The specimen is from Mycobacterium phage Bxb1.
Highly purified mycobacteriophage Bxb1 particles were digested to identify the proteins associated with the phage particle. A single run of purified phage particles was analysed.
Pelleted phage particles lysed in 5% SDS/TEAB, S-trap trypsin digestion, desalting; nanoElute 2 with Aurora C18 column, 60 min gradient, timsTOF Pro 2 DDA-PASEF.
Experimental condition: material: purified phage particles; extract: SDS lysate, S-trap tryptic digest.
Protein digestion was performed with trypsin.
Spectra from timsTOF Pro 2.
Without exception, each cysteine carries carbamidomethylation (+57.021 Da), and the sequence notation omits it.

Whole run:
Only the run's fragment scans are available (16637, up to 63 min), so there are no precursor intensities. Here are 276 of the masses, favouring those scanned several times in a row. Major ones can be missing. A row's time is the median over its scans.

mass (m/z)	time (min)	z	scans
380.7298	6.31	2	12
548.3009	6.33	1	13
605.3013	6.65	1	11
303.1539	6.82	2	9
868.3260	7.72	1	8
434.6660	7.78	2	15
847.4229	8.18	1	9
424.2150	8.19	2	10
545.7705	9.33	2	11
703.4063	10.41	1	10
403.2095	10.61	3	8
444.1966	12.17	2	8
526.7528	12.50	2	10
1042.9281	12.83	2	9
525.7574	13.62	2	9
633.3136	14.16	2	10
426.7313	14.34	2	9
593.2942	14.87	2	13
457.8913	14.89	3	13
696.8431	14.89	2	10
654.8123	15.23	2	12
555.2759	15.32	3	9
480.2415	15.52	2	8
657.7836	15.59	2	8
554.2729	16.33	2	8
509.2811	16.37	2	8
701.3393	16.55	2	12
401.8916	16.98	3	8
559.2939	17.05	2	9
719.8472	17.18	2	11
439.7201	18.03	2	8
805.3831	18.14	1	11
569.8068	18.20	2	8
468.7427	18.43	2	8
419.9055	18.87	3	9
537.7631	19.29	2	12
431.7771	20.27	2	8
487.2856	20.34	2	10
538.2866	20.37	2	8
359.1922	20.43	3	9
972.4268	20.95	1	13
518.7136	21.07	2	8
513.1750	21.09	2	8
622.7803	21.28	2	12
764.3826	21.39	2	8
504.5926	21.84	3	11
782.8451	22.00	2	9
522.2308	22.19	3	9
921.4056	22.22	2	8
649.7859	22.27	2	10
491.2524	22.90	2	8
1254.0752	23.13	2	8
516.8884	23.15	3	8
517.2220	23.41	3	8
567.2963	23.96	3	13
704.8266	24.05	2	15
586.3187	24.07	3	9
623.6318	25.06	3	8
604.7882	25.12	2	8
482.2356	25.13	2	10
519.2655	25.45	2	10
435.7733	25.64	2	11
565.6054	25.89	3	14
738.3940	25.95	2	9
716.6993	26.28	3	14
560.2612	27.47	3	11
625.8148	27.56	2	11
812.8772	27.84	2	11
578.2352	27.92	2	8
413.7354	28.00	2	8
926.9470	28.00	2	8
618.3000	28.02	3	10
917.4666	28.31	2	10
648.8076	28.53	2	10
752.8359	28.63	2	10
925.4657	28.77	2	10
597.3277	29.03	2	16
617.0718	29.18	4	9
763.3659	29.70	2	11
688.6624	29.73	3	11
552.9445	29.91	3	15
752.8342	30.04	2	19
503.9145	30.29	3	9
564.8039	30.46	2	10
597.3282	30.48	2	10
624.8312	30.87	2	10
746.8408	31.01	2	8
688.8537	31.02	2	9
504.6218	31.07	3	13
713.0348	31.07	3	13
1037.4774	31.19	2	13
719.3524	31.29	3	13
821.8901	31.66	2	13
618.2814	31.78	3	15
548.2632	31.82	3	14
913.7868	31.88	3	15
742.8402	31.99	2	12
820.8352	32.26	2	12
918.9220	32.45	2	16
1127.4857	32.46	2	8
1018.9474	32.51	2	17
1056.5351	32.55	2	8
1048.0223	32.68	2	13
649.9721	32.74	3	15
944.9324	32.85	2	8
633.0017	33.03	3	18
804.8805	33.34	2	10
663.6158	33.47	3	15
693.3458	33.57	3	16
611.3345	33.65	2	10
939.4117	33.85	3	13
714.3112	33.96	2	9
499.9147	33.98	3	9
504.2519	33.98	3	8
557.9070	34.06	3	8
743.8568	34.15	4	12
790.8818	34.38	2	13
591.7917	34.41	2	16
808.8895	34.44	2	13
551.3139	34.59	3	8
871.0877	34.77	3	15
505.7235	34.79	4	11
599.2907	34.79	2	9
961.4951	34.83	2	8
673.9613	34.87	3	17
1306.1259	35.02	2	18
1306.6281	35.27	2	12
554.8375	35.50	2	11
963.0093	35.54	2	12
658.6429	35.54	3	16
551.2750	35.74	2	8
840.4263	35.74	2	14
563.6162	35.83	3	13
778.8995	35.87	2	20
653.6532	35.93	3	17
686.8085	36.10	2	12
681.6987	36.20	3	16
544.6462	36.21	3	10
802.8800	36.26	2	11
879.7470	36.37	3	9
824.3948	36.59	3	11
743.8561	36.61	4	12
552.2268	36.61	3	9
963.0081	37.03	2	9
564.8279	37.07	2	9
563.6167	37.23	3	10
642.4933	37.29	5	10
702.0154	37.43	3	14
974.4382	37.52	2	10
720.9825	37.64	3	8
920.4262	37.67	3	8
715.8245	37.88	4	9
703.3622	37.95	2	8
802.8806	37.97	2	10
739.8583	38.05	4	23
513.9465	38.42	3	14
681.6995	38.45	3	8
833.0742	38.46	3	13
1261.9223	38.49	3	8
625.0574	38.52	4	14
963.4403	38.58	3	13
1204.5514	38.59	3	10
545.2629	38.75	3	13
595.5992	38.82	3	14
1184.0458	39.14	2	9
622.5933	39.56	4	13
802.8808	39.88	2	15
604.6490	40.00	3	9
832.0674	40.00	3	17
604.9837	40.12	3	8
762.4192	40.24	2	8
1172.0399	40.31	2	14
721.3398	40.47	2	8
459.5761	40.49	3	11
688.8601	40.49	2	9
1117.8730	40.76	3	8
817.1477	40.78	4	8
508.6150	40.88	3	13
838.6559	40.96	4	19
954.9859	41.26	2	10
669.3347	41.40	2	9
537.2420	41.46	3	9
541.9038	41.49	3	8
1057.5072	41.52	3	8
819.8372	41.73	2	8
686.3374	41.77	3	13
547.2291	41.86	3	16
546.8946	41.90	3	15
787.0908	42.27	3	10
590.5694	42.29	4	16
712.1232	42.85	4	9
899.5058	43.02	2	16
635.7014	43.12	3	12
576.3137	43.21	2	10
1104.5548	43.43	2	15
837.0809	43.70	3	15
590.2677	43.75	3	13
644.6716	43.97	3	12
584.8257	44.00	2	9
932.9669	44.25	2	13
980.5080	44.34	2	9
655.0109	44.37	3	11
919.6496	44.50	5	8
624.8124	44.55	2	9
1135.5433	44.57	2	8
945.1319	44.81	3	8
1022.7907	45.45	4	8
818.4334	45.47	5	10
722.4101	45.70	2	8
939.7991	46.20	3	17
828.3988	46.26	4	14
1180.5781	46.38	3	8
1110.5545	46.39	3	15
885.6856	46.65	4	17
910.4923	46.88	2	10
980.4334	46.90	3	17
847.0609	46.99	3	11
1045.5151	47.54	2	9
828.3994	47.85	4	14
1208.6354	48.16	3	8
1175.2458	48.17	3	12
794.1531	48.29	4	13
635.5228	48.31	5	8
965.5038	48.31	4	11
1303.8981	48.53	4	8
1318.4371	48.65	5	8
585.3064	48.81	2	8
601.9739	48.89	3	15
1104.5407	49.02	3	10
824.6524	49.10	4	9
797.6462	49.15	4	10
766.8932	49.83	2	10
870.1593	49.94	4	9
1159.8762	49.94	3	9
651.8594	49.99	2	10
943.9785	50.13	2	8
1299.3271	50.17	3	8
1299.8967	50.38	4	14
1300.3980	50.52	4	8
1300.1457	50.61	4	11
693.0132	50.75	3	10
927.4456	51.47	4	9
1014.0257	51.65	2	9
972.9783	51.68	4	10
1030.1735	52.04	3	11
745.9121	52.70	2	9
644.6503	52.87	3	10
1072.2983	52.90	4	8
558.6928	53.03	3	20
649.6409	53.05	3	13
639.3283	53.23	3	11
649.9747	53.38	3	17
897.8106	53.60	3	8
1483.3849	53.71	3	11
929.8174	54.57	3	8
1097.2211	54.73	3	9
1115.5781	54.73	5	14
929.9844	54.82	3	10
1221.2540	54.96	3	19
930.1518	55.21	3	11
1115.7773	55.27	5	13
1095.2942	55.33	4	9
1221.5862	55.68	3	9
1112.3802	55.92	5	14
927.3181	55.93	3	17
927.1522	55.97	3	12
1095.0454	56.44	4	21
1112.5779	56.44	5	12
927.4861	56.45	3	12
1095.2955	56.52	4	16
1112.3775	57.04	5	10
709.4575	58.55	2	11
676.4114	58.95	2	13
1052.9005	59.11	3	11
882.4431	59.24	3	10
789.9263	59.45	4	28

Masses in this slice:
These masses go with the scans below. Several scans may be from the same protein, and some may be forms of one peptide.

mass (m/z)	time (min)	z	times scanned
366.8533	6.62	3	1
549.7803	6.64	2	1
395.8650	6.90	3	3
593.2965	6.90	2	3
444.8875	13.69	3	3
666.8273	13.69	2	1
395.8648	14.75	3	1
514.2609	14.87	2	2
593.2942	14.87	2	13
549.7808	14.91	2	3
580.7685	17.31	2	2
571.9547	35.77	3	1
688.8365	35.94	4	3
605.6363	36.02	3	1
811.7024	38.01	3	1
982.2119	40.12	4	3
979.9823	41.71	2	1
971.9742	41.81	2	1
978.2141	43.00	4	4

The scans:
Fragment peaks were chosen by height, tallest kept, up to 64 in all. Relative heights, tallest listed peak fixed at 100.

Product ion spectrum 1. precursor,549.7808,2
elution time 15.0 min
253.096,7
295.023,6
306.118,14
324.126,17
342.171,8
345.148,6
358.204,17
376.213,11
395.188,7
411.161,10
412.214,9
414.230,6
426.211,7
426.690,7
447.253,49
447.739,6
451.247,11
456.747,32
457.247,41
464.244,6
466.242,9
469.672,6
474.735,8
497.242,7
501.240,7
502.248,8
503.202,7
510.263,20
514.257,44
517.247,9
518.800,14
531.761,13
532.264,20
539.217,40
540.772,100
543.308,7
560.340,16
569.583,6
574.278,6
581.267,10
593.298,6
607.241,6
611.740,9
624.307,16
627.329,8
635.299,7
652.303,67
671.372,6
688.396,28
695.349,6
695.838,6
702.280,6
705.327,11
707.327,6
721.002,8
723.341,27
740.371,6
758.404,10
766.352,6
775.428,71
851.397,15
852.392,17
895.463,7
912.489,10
Fragment ions: b3-18 at 306.118, b3 at 324.126, y3-18 at 358.204, y3 at 376.213, b4 at 411.161, int(IAQT) at 414.230, y4 at 447.253, y8-18^2 at 447.739, y8^2 at 456.747, int(HSQI) at 466.242, y9^2 at 514.257, b5 at 539.217, p-18^2 at 540.772, y5-17 at 543.308, y5 at 560.340, a6 at 624.307, b6 at 652.303, y6-17 at 671.372, y6 at 688.396, a7 at 695.349, b7-18 at 705.327, b7 at 723.341, y7-17 at 758.404, y7 at 775.428, b8 at 851.397, y8-17 at 895.463, y8 at 912.489
Match: ADHSQIAQTK (prob. 99%)

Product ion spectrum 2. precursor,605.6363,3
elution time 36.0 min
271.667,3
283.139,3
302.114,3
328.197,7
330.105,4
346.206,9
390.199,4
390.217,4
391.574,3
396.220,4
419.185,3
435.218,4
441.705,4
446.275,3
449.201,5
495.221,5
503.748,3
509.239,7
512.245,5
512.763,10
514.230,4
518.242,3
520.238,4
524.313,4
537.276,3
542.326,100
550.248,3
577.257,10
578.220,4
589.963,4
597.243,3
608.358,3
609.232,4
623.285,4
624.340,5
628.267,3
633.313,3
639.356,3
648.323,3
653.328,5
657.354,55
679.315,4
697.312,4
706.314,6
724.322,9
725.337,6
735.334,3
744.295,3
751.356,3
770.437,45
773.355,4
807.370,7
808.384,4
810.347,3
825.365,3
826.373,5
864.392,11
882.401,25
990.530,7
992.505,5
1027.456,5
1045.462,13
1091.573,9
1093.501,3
Fragment ions: y5^2 at 271.667, y3-18 at 328.197, y3 at 346.206, int(PVQA) at 396.220, int(TGYL) at 435.218, b8^2 at 441.705, int(GYLD) at 449.201, b9-18^2 at 514.230, y10-18^2 at 537.276, y5 at 542.326, b5 at 577.257, y6 at 657.354, b6-18 at 706.314, b6 at 724.322, y7 at 770.437, b7-18 at 807.370, b15-17^2 at 826.373, b8-18 at 864.392, b8 at 882.401, y9 at 990.530, b9-18 at 1027.456, b9 at 1045.462, y10 at 1091.573
Match: TKDTMFTGYLDPVQAK (prob. 99%)

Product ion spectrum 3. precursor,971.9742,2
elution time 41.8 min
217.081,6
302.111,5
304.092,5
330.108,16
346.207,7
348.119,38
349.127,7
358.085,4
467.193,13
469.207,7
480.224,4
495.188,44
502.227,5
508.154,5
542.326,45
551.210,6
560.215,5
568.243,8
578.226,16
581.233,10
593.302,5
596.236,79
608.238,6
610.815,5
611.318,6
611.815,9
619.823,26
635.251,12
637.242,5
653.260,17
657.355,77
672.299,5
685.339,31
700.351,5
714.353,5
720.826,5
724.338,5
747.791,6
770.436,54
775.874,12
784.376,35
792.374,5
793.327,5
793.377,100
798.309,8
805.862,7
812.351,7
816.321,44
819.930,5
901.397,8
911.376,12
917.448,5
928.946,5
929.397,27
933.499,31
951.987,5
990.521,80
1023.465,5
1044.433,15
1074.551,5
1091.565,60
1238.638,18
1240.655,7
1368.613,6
Compared with scan 2, the neutral mass is about 128.05 Da heavier. The peaks in common include scan 2's y3, y5, y6, y7, y9 and y10.
Fragment ions: int(DT) at 217.081, int(DTM-18) at 330.108, y3 at 346.207, int(DTM) at 348.119, int(FTGY) at 469.207, int(DTMF) at 495.188, y5 at 542.326, y11-18^2 at 610.815, y11-18^2 iso1 at 611.318, y11^2 at 619.823, y6 at 657.355, y12^2 at 685.339, y7 at 770.436, y14-18^2 at 784.376, y14^2 at 793.377, y8 at 933.499, y9 at 990.521, y10 at 1091.565, y11 at 1238.638
Match: QTKDTMFTGYLDPVQAK (prob. 99%)

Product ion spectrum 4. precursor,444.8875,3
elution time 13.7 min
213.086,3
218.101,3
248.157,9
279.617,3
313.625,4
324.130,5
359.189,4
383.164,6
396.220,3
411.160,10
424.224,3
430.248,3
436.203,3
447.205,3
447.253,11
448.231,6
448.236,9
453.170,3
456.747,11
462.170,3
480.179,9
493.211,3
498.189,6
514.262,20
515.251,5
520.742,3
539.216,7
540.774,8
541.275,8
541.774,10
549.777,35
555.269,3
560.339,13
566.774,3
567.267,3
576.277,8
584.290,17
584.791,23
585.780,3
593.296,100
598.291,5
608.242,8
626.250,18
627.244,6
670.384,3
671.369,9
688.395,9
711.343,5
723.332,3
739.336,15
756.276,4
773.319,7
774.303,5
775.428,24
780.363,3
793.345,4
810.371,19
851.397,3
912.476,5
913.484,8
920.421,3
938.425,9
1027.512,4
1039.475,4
Against scan 1, the neutral mass is about 234.09 Da heavier. Recurring here: scan 1's y4, y5, y6, y7, y8, y8^2 and y9^2. Moved by the same mass: that scan's b5 to 773.319 (b7 here).
Fragment ions: y2 at 248.157, b5^2 at 279.617, int(ADH) at 324.130, y3-17 at 359.189, int(SADH) at 411.160, y4 at 447.253, y8-17^2 at 448.236, y8^2 at 456.747, y9^2 at 514.262, y10-18^2 at 540.774, y10-18^2 iso1 at 541.275, y10-18^2 iso2 at 541.774, y10^2 at 549.777, y5 at 560.339, y11-18^2 at 584.290, y11-18^2 iso1 at 584.791, y11^2 at 593.296, b6-18 at 627.244, y6-18 at 670.384, y6-17 at 671.369, y6 at 688.395, b7 at 773.319, y7 at 775.428, y8 at 912.476, y9 at 1027.512
Match: FSADHSQIAQTK (prob. 99%)

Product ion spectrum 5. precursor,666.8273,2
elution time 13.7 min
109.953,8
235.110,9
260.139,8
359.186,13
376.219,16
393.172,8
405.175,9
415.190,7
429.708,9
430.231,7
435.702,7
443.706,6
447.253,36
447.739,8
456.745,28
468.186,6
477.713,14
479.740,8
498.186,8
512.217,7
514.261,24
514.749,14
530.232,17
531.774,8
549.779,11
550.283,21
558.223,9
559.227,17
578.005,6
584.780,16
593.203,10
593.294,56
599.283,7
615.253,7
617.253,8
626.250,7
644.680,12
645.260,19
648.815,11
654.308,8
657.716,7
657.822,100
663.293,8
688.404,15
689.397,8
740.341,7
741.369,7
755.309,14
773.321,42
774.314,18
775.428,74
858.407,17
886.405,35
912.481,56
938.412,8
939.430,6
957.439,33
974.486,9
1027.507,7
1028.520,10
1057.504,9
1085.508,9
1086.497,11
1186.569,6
Same neutral mass as scan 4, at another charge and at about the same time. The peaks in common include scan 4's y6, y7, y8, y8^2, y9, y9^2, y10^2 and y11^2.
Fragment ions: b2 at 235.110, y3-17 at 359.186, y3 at 376.219, y4-17 at 430.231, b8^2 at 443.706, y4 at 447.253, y8-18^2 at 447.739, y8^2 at 456.745, int(DHSQ) at 468.186, y9^2 at 514.261, a5 at 530.232, y10^2 at 549.779, b5 at 558.223, b11-18^2 at 584.780, y11^2 at 593.294, b6 at 645.260, p-18^2 at 657.822, y6 at 688.404, b7-18 at 755.309, b7 at 773.321, y7 at 775.428, a8 at 858.407, b8 at 886.405, y8 at 912.481, b9-18 at 939.430, b9 at 957.439, y9 at 1027.507, a10 at 1057.504, b10 at 1085.508, b11 at 1186.569
Match: FSADHSQIAQTK (prob. 99%)

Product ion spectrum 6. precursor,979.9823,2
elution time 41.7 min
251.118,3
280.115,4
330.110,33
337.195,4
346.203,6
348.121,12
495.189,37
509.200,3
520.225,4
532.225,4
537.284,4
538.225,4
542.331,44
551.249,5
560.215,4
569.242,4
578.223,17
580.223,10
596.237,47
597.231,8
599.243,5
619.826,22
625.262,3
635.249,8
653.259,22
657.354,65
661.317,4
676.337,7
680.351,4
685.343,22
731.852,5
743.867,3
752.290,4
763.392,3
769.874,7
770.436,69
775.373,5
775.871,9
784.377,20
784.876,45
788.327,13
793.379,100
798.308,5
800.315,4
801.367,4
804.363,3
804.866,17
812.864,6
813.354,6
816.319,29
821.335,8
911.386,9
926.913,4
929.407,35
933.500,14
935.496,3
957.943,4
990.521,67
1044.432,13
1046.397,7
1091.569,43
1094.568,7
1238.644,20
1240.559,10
Relative to scan 3, the neutral mass is about 16.02 Da heavier. Recurring here: that scan's y5, y6, y7, y8, y9, y10, y11 and y11^2. Shifted by that mass, divided by the ion's charge: scan 3's y14^2 to 801.367.
Fragment ions: y3 at 346.203, y10-18^2 at 537.284, y5 at 542.331, y11^2 at 619.826, y6 at 657.354, y13^2 at 743.867, y7 at 770.436, y14^2 at 801.367, y8 at 933.500, y9 at 990.521, y10 at 1091.569, y11 at 1238.644
Match: QTKDTM[Oxidation]FTGYLDPVQAK (prob. 99%)

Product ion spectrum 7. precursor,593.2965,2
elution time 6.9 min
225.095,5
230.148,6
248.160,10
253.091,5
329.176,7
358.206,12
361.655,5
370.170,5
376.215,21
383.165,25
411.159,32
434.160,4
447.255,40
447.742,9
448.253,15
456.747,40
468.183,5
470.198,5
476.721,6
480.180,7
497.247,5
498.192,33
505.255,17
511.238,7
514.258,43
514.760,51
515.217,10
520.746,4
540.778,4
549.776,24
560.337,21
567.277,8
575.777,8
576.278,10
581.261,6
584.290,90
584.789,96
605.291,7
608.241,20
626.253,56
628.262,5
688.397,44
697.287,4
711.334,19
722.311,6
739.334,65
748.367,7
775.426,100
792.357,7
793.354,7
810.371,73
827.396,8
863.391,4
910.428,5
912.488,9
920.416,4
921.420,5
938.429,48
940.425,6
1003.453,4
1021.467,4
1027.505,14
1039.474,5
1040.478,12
Compared with scan 1, the neutral mass is about 87.03 Da heavier. Shared peaks include that scan's y3, y4, y5, y6, y7, y8, y8^2 and y9^2. Moved by the same mass: scan 1's b3 to 411.159 (b4 here), b4 to 498.192 (b5 here), b5 to 626.253 (b6 here), b6 to 739.334 (b7 here), b7 to 810.371 (b8 here).
Fragment ions: int(HS) at 225.095, y2-18 at 230.148, y2 at 248.160, int(DH) at 253.091, y3-18 at 358.206, b7-17^2 at 361.655, b7^2 at 370.170, y3 at 376.215, a4 at 383.165, b4 at 411.159, y4 at 447.255, y8-18^2 at 447.742, y8^2 at 456.747, int(DHSQ) at 468.183, a5 at 470.198, b5-18 at 480.180, b5 at 498.192, y9-18^2 at 505.255, b10-18^2 at 511.238, y9^2 at 514.258, y9^2 iso1 at 514.760, y10-18^2 at 540.778, y10^2 at 549.776, y5 at 560.337, p-18^2 at 584.290, p-17^2 at 584.789, b6-18 at 608.241, b6 at 626.253, y6 at 688.397, a7 at 711.334, b7-17 at 722.311, b7 at 739.334, y7 at 775.426, b8-18 at 792.357, b8-17 at 793.354, b8 at 810.371, a9 at 910.428, y8 at 912.488, b9-18 at 920.416, b9-18 iso1 at 921.420, b9 at 938.429, b10-18 at 1021.467, y9 at 1027.505, b10 at 1039.474
Match: SADHSQIAQTK (prob. 99%)

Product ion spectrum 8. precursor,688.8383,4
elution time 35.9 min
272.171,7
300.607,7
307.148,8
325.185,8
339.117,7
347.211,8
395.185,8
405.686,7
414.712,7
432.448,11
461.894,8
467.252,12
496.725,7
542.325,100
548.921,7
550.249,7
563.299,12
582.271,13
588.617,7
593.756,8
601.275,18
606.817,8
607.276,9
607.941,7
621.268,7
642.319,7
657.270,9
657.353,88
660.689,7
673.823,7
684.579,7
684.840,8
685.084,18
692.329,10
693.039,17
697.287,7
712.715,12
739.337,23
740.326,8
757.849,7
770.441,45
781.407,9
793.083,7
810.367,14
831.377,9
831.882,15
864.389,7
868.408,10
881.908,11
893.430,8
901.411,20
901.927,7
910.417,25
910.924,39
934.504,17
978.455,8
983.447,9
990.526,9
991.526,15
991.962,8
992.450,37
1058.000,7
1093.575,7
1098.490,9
Relative to scan 3, the neutral mass is about 809.39 Da heavier. Recurring here: that scan's y5, y6, y7 and y9.
Fragment ions: int(PVQ) at 325.185, b8^2 at 405.686, b13^3 at 461.894, y8^2 at 467.252, y5 at 542.325, b17^3 at 607.276, y6 at 657.353, p-17^4 at 684.579, b13^2 at 692.329, b7 at 739.337, b14^2 at 757.849, y7 at 770.441, y21^3 at 781.407, b8 at 810.367, b15^2 at 831.377, b15^2 iso1 at 831.882, b16^2 at 881.908, b17-18^2 at 901.411, b17^2 at 910.417, b17^2 iso1 at 910.924, b18-17^2 at 983.447, y9 at 990.526, b18^2 at 991.962
Match: SADHSQIAQTKDTMFTGYLDPVQAK (prob. 90%)

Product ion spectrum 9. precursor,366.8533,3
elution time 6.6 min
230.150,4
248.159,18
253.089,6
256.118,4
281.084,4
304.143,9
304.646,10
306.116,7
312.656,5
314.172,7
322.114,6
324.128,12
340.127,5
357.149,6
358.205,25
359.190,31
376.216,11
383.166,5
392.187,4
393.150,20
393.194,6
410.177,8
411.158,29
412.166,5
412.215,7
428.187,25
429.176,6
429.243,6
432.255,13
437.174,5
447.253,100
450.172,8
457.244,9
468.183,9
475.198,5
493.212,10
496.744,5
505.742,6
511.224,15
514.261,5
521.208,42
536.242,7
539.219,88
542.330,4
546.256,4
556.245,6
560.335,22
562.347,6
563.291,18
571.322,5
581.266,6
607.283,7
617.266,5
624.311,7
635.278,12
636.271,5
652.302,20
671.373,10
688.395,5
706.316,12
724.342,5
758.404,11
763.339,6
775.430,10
The same neutral mass as scan 1, in a different charge state, but 8 min earlier. Shared peaks include that scan's b5, b6, y3, y4, y5, y6, y7 and y9^2.
Fragment ions: y2-18 at 230.150, y2 at 248.159, b3-18 at 306.116, b3 at 324.128, y3-18 at 358.205, y3-17 at 359.190, y3 at 376.216, a4 at 383.166, b4-18 at 393.150, b4 at 411.158, y4-18 at 429.243, y4 at 447.253, int(DHSQ) at 468.183, y9-17^2 at 505.742, a5 at 511.224, y9^2 at 514.261, b5-18 at 521.208, b5 at 539.219, y5-18 at 542.330, y5 at 560.335, a6 at 624.311, b6-17 at 635.278, b6 at 652.302, y6-17 at 671.373, y6 at 688.395, b7-17 at 706.316, y7-17 at 758.404, y7 at 775.430
Match: ADHSQIAQTK (prob. 99%)

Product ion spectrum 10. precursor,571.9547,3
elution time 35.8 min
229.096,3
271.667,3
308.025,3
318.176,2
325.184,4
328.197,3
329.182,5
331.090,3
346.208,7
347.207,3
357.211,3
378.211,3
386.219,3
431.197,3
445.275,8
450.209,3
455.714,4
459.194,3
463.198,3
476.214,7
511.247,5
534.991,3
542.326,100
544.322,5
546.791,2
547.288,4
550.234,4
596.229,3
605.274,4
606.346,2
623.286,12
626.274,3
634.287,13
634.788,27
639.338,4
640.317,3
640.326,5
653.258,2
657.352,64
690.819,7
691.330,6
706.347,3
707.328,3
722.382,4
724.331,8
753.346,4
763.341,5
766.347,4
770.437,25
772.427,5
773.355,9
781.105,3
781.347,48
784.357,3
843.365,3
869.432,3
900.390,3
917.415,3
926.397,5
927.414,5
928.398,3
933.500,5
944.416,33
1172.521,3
Relative to scan 2, this peptide measures about 101.04 Da lighter. Recurring here: scan 2's y3, y5, y5^2, y6 and y7. Shifted by that mass: scan 2's b5 to 476.214 (b4 here), b6 to 623.286 (b5 here), b8 to 781.347 (b7 here), b9 to 944.416 (b8 here).
Fragment ions: y5^2 at 271.667, int(PVQ) at 325.184, y3-18 at 328.197, y6^2 at 329.182, y3 at 346.208, y4 at 445.275, b4-17 at 459.194, b4 at 476.214, y5 at 542.326, b5-18 at 605.274, b5 at 623.286, y6-18 at 639.338, y6-17 at 640.326, y6 at 657.352, b6 at 724.331, b7-18 at 763.341, y7 at 770.437, b7 at 781.347, b8-18 at 926.397, y8 at 933.500, b8 at 944.416, b10 at 1172.521
Match: KDTMFTGYLDPVQAK (prob. 99%)

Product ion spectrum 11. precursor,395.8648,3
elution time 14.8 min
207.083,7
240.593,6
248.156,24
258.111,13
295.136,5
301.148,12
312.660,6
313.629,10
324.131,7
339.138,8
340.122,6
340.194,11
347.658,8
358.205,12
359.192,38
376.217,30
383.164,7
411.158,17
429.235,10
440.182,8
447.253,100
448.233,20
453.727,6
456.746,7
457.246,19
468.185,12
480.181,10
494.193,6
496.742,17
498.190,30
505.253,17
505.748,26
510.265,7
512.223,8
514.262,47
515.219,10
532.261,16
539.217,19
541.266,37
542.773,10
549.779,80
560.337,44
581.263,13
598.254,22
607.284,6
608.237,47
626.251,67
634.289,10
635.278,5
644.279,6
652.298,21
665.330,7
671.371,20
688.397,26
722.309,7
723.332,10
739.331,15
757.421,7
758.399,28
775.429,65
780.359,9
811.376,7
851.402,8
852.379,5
Same neutral mass as scan 7, at another charge, but 8 min later. Recurring here: scan 7's y3, y4, y5, y6, y7, y8^2, y9^2 and y10^2.
Fragment ions: b5-18^2 at 240.593, y2 at 248.156, int(AQT) at 301.148, b6^2 at 313.629, int(ADH) at 324.131, int(DHS) at 340.122, y3-18 at 358.205, y3-17 at 359.192, y3 at 376.217, a4 at 383.164, b4 at 411.158, y4-18 at 429.235, y4 at 447.253, y8-17^2 at 448.233, y8^2 at 456.746, int(DHSQ) at 468.185, b5-18 at 480.181, b5 at 498.190, y9-18^2 at 505.253, y9-17^2 at 505.748, y9^2 at 514.262, y10-17^2 at 541.266, y10^2 at 549.779, y5 at 560.337, a6 at 598.254, b6-18 at 608.237, b6 at 626.251, y6-17 at 671.371, y6 at 688.397, b7-17 at 722.309, b7 at 739.331, y7-18 at 757.421, y7-17 at 758.399, y7 at 775.429
Match: SADHSQIAQTK (prob. 99%)

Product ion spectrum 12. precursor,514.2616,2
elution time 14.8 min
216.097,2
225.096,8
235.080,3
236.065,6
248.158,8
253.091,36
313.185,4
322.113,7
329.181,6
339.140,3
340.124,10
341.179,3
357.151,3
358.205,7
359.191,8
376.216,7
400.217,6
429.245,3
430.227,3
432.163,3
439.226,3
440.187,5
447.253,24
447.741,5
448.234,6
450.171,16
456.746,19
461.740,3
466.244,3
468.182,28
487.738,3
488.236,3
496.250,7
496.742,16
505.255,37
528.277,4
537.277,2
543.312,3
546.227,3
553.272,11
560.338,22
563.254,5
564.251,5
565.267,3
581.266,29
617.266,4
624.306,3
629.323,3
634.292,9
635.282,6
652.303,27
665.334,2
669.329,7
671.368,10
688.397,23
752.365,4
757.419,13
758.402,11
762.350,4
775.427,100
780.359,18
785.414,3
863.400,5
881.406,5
Compared with scan 9, this peptide measures about 71.03 Da lighter. The peaks in common include scan 9's y2, y3, y4, y5, y6 and y7. Moved by the same mass: scan 9's b3 to 253.091 (b2 here), b4 to 340.124 (b3 here), b5 to 468.182 (b4 here), b6 to 581.266 (b5 here).
Fragment ions: int(SQ) at 216.097, a2 at 225.096, b2-18 at 235.080, y2 at 248.158, b2 at 253.091, int(QIA) at 313.185, b3-18 at 322.113, int(SQI) at 329.181, b3 at 340.124, y3-18 at 358.205, y3-17 at 359.191, y3 at 376.216, int(SQIA) at 400.217, y4-18 at 429.245, y4-17 at 430.227, a4 at 440.187, y4 at 447.253, y8-18^2 at 447.741, y8-17^2 at 448.234, b4-18 at 450.171, y8^2 at 456.746, b4 at 468.182, p-18^2 at 505.255, y5-17 at 543.312, a5 at 553.272, y5 at 560.338, b5-18 at 563.254, b5 at 581.266, a6 at 624.306, b6-18 at 634.292, b6-17 at 635.282, b6 at 652.303, y6-17 at 671.368, y6 at 688.397, a7 at 752.365, y7-18 at 757.419, y7-17 at 758.402, b7-18 at 762.350, y7 at 775.427, b7 at 780.359, b8-18 at 863.400, b8 at 881.406
Match: DHSQIAQTK (prob. 99%)

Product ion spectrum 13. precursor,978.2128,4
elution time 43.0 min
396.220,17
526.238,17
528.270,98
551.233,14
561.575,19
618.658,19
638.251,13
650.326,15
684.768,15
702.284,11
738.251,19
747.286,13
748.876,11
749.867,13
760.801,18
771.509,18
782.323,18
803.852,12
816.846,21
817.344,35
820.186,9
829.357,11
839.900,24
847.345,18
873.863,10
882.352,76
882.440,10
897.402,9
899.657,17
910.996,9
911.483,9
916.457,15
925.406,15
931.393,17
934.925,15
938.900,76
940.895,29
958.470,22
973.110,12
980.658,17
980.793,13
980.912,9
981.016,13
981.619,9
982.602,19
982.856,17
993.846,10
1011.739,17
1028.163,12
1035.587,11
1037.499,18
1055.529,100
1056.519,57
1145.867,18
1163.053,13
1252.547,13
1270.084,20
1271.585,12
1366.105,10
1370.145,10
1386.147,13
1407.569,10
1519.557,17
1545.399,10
Fragment ions: y11^2 at 650.326, b7 at 702.284, b9-18 at 925.406, y22^2 at 1270.084, b25^2 at 1370.145
Match: GFSADHSQIAQTKDTMFTGYLDPVQAKDYFAEAEK (prob. 60%) / none of these (prob. 40%)

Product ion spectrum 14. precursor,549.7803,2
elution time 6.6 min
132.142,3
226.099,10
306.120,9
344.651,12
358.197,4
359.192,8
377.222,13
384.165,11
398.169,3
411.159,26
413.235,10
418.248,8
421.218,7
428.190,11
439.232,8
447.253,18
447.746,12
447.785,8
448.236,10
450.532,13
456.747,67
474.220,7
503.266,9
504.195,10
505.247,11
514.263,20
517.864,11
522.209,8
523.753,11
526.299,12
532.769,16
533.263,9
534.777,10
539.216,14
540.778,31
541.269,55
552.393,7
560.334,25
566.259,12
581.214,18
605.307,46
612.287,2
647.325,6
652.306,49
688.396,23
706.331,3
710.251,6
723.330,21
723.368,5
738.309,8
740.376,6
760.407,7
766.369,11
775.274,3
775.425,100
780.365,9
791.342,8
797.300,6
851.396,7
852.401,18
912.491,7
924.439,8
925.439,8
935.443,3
The same precursor as scan 1, but 8 min earlier. The peaks in common include scan 1's b8, y4, y5, y6, y7, y8, y8^2 and y9^2.
Fragment ions: b3-18 at 306.120, y3-17 at 359.192, b4 at 411.159, y4 at 447.253, y8-18^2 at 447.746, y8-17^2 at 448.236, y8^2 at 456.747, y9-18^2 at 505.247, y9^2 at 514.263, b5 at 539.216, p-18^2 at 540.778, p-17^2 at 541.269, y5 at 560.334, b6 at 652.306, y6 at 688.396, b7 at 723.330, y7 at 775.425, b8 at 851.396, y8 at 912.491
Match: ADHSQIAQTK (prob. 99%)

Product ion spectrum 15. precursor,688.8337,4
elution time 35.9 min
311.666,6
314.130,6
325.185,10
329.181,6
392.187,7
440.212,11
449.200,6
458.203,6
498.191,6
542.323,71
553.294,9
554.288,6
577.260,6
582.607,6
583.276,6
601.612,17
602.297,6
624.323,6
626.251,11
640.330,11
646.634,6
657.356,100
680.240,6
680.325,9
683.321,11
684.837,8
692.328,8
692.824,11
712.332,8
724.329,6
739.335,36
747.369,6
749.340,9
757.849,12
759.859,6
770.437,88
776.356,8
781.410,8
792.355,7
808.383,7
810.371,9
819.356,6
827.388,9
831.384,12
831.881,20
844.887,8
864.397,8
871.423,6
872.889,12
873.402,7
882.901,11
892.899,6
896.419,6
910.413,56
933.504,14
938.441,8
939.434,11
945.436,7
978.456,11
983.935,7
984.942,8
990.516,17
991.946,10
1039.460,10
The same precursor as scan 8 and at about the same time. Recurring here: that scan's b14^2, b15^2, b17^2, b18^2, y5, y6, y7 and y9.
Fragment ions: int(PVQ) at 325.185, y6^2 at 329.181, int(DPVQ) at 440.212, int(GYLD) at 449.200, b5 at 498.191, y5 at 542.323, b6 at 626.251, y6-17 at 640.330, y6 at 657.356, b13-18^2 at 683.321, b13^2 at 692.328, b13^2 iso1 at 692.824, b7 at 739.335, b14-17^2 at 749.340, b14^2 at 757.849, y7 at 770.437, b8-18 at 792.355, b8 at 810.371, b15^2 at 831.384, b15^2 iso1 at 831.881, b16-18^2 at 872.889, b16-17^2 at 873.402, b17^2 at 910.413, y8 at 933.504, b9 at 938.441, y9 at 990.516, b18^2 at 991.946
Match: SADHSQIAQTKDTMFTGYLDPVQAK (prob. 99%)

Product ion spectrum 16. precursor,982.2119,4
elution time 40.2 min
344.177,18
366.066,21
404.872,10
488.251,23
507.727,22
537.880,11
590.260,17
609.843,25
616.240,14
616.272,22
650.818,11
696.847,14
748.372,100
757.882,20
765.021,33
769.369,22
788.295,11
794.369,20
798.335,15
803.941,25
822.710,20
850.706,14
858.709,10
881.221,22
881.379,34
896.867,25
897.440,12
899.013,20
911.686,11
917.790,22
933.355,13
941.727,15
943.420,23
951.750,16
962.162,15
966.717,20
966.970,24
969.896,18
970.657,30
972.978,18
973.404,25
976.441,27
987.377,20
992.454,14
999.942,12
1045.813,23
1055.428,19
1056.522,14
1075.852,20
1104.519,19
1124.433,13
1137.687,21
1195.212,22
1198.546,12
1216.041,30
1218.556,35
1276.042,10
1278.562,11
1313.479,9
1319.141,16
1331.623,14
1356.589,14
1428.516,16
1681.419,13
Fragment ions: b10^2 at 507.727, y13^2 at 748.372, b15^2 at 794.369, b9 at 943.420, y29^3 at 1104.519, b22^2 at 1216.041
Match: GFSADHSQIAQTKDTM[Oxidation]FTGYLDPVQAKDYFAEAEK (prob. 60%) / none of these (prob. 40%)

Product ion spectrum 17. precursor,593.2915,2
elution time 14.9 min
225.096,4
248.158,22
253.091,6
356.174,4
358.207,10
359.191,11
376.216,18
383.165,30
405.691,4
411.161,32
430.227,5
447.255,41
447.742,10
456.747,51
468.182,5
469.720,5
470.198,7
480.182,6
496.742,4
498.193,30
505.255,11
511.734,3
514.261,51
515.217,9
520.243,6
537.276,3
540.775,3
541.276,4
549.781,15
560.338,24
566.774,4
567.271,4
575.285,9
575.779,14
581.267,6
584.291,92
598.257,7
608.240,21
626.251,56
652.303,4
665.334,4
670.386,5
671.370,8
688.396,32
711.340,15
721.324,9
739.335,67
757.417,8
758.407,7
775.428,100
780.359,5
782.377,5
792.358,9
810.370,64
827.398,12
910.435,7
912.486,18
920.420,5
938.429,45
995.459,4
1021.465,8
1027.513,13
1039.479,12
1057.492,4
Same neutral mass as scan 11, in a different charge state and at about the same time. Shared peaks include scan 11's y3, y4, y5, y6, y7, y8^2, y9^2 and y10^2.
Fragment ions: int(HS) at 225.096, y2 at 248.158, int(DH) at 253.091, y3-18 at 358.207, y3-17 at 359.191, y3 at 376.216, a4 at 383.165, b8^2 at 405.691, b4 at 411.161, y4-17 at 430.227, y4 at 447.255, y8-18^2 at 447.742, y8^2 at 456.747, int(DHSQ) at 468.182, b9^2 at 469.720, a5 at 470.198, b5-18 at 480.182, b5 at 498.193, y9-18^2 at 505.255, y9^2 at 514.261, b10^2 at 520.243, y10-18^2 at 540.775, y10-18^2 iso1 at 541.276, y10^2 at 549.781, y5 at 560.338, p-18^2 at 584.291, a6 at 598.257, b6-18 at 608.240, b6 at 626.251, y6-18 at 670.386, y6-17 at 671.370, y6 at 688.396, a7 at 711.340, b7-18 at 721.324, b7 at 739.335, y7-18 at 757.417, y7-17 at 758.407, y7 at 775.428, a8 at 782.377, b8-18 at 792.358, b8 at 810.370, a9 at 910.435, y8 at 912.486, b9-18 at 920.420, b9 at 938.429, b10-18 at 1021.465, y9 at 1027.513, b10 at 1039.479
Match: SADHSQIAQTK (prob. 99%)

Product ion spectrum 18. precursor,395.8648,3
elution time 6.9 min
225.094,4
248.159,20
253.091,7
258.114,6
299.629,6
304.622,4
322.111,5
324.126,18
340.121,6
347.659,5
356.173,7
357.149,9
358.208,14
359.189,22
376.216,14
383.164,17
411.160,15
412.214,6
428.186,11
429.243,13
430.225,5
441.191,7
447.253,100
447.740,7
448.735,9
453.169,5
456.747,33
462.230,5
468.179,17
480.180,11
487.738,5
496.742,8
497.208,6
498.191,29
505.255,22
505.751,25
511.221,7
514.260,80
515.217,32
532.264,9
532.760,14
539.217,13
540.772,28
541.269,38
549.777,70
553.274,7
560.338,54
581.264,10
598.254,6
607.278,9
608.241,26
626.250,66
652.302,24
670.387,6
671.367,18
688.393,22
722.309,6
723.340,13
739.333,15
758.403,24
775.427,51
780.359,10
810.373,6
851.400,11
The same precursor as scan 11, but 8 min earlier. Recurring here: scan 11's y3, y4, y5, y6, y7, y8^2, y9^2 and y10^2.
Fragment ions: y2 at 248.159, int(DH) at 253.091, b6-18^2 at 304.622, int(DHS-18) at 322.111, int(ADH) at 324.126, int(DHS) at 340.121, y3-18 at 358.208, y3-17 at 359.189, y3 at 376.216, a4 at 383.164, b4 at 411.160, y4-18 at 429.243, y4-17 at 430.225, y4 at 447.253, y8-18^2 at 447.740, y8^2 at 456.747, int(DHSQ) at 468.179, b5-18 at 480.180, b5 at 498.191, y9-18^2 at 505.255, y9-17^2 at 505.751, y9^2 at 514.260, y10-18^2 at 540.772, y10-17^2 at 541.269, y10^2 at 549.777, y5 at 560.338, a6 at 598.254, b6-18 at 608.241, b6 at 626.250, y6-18 at 670.387, y6-17 at 671.367, y6 at 688.393, b7-17 at 722.309, b7 at 739.333, y7-17 at 758.403, y7 at 775.427, b8 at 810.373
Match: SADHSQIAQTK (prob. 99%)

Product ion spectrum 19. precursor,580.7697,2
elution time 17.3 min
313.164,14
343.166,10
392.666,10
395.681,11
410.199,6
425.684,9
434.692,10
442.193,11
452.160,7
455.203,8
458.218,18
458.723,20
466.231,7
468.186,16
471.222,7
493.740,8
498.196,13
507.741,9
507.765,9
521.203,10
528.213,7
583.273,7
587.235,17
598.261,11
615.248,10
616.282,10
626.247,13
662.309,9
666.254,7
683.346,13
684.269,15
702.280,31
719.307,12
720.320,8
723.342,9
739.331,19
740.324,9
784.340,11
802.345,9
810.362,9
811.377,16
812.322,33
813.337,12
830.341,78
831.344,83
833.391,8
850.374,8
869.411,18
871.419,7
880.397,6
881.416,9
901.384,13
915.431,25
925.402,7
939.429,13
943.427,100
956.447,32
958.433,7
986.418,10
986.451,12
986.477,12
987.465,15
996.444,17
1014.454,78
Fragment ions: int(DHSQ) at 468.186, b10^2 at 507.741, b6 at 615.248, y6 at 683.346, b7-18 at 684.269, b7 at 702.280, a8 at 802.345, b8-18 at 812.322, b8 at 830.341, b8 iso1 at 831.344, y8 at 869.411, a9 at 915.431, b9-18 at 925.402, y9-17 at 939.429, b9 at 943.427, y9 at 956.447, b10-18 at 996.444, b10 at 1014.454
Match: GFSADHSQIAQ (prob. 99%)

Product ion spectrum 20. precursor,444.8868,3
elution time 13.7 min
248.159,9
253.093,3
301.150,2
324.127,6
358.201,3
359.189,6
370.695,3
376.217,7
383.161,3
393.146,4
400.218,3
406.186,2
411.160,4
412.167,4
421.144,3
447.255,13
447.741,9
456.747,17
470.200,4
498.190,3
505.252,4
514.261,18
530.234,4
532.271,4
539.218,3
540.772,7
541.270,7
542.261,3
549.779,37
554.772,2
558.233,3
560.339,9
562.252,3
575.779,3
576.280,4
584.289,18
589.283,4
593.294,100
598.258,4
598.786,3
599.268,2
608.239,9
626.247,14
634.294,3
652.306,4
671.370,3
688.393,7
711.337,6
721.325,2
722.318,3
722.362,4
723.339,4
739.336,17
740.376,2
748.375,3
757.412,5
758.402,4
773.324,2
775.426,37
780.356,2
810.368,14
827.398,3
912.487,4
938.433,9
Same neutral mass as scan 5, in a different charge state and at about the same time. Recurring here: that scan's y4, y6, y7, y8, y8^2, y9^2, y10^2 and y11^2.
Fragment ions: y2 at 248.159, int(DH) at 253.093, int(AQT) at 301.150, int(ADH) at 324.127, y3-17 at 359.189, y3 at 376.217, int(SQIA) at 400.218, int(SADH) at 411.160, y4 at 447.255, y8-18^2 at 447.741, y8^2 at 456.747, y9-18^2 at 505.252, y9^2 at 514.261, a5 at 530.234, y10-18^2 at 540.772, y10-17^2 at 541.270, y10^2 at 549.779, b5 at 558.233, y5 at 560.339, y11-18^2 at 584.289, y11^2 at 593.294, y6-17 at 671.370, y6 at 688.393, y7-18 at 757.412, y7-17 at 758.402, b7 at 773.324, y7 at 775.426, y8 at 912.487
Match: FSADHSQIAQTK (prob. 99%)

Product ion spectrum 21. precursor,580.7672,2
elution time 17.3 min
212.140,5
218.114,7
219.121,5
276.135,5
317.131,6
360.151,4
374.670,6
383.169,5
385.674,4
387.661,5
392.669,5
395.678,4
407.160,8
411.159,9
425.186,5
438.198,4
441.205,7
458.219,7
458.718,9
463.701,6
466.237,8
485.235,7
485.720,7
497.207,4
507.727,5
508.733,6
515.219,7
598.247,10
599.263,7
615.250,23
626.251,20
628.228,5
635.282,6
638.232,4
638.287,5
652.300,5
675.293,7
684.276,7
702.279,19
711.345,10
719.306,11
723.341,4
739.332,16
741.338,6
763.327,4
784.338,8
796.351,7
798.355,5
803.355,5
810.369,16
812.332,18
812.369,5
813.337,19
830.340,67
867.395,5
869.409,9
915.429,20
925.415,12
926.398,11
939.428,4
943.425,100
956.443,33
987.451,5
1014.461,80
Same precursor as scan 19 and at about the same time. The peaks in common include scan 19's b6, b7, b8, b9, b10, y8 and y9.
Fragment ions: y2 at 218.114, b8-17^2 at 407.160, int(SADH) at 411.159, b9-17^2 at 463.701, int(HSQI) at 466.237, b6 at 615.250, b7-18 at 684.276, b7 at 702.279, b8-18 at 812.332, b8 at 830.340, y8 at 869.409, a9 at 915.429, b9-18 at 925.415, b9-17 at 926.398, b9 at 943.425, y9 at 956.443, b10 at 1014.461
Match: GFSADHSQIAQ (prob. 99%)

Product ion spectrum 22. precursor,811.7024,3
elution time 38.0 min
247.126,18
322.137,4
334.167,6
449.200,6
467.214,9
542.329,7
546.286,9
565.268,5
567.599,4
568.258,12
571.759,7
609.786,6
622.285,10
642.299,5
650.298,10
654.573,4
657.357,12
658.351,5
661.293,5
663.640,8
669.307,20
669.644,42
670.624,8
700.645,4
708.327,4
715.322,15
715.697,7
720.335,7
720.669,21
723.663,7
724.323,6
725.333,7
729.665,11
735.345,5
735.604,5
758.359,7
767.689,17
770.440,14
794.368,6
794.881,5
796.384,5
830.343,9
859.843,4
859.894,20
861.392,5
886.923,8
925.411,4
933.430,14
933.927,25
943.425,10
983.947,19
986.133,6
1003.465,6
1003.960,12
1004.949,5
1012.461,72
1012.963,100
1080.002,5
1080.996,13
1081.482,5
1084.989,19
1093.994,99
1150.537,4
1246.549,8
Fragment ions: y2 at 247.126, int(TGY) at 322.137, y4-18 at 449.200, y4 at 467.214, y5 at 568.258, b11^2 at 571.759, b12^2 at 622.285, y6 at 715.322, b14-17^2 at 735.345, b15^2 at 794.368, b8 at 830.343, b16^2 at 859.894, b9-18 at 925.411, b17^2 at 933.430, b17^2 iso1 at 933.927, b9 at 943.425, b18^2 at 983.947, b19-18^2 at 1003.465, b19-17^2 at 1003.960, b19^2 at 1012.461, b19^2 iso1 at 1012.963, b20-18^2 at 1084.989, b20^2 at 1093.994, b21^2 at 1150.537
Match: GFSADHSQIAQTKDTMFTGYLD (prob. 99%)

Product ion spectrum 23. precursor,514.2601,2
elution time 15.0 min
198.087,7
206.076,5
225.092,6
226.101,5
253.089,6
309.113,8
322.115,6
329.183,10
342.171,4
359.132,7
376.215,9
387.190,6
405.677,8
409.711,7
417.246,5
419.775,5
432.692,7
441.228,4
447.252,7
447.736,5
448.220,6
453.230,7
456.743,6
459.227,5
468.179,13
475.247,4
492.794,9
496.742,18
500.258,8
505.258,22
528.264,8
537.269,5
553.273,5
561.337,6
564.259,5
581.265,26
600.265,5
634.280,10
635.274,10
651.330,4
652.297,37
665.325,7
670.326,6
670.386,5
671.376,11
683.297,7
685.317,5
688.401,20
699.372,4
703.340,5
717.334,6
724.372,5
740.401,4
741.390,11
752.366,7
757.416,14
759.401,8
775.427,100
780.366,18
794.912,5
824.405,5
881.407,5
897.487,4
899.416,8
Same precursor as scan 12 and at about the same time. Recurring here: scan 12's b6, b7, b8, y3, y4, y6, y7 and y8^2.
Fragment ions: a2 at 225.092, b2 at 253.089, b3-18 at 322.115, y3 at 376.215, b8-17^2 at 432.692, y4 at 447.252, y8-18^2 at 447.736, y8^2 at 456.743, b4 at 468.179, p-18^2 at 505.258, b5 at 581.265, b6-18 at 634.280, b6-17 at 635.274, b6 at 652.297, y6-18 at 670.386, y6-17 at 671.376, y6 at 688.401, a7 at 752.366, y7-18 at 757.416, y7 at 775.427, b7 at 780.366, b8 at 881.407
Match: DHSQIAQTK (prob. 99%)

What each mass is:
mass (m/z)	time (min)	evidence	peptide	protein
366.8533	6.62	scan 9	ADHSQIAQTK	Major capsid protein (Q9B0A7)
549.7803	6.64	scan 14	ADHSQIAQTK	Major capsid protein (Q9B0A7)
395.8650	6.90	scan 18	SADHSQIAQTK	Major capsid protein (Q9B0A7)
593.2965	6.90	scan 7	SADHSQIAQTK	Major capsid protein (Q9B0A7)
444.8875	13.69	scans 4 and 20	FSADHSQIAQTK	Major capsid protein (Q9B0A7)
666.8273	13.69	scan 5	FSADHSQIAQTK	Major capsid protein (Q9B0A7)
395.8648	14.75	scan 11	SADHSQIAQTK	Major capsid protein (Q9B0A7)
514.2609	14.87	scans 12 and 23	DHSQIAQTK	Major capsid protein (Q9B0A7)
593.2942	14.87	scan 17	SADHSQIAQTK	Major capsid protein (Q9B0A7)
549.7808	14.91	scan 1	ADHSQIAQTK	Major capsid protein (Q9B0A7)
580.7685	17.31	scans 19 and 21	GFSADHSQIAQ	Major capsid protein (Q9B0A7)
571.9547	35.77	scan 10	KDTMFTGYLDPVQAK	Major capsid protein (Q9B0A7)
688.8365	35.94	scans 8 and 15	SADHSQIAQTKDTMFTGYLDPVQAK	Major capsid protein (Q9B0A7)
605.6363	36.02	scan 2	TKDTMFTGYLDPVQAK	Major capsid protein (Q9B0A7)
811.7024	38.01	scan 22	GFSADHSQIAQTKDTMFTGYLD	Major capsid protein (Q9B0A7)
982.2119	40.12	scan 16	GFSADHSQIAQTKDTM[Oxidation]FTGYLDPVQAKDYFAEAEK (uncertain)	Major capsid protein (Q9B0A7), if the peptide is right
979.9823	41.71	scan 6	QTKDTM[Oxidation]FTGYLDPVQAK	Major capsid protein (Q9B0A7)
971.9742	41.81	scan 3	QTKDTMFTGYLDPVQAK	Major capsid protein (Q9B0A7)
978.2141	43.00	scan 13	GFSADHSQIAQTKDTMFTGYLDPVQAKDYFAEAEK (uncertain)	Major capsid protein (Q9B0A7), if the peptide is right

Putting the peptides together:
- Scans 1, 2, 3, 4, 5, 6, 7, 8, 9, 10, 11, 12, 14, 15, 17, 18, 19, 20, 21, 22 and 23: 10 peptides of Major capsid protein (14, Q9B0A7). These scans cover residues 2-28 of its 397 residues. Scans 13 and 16 may belong here too.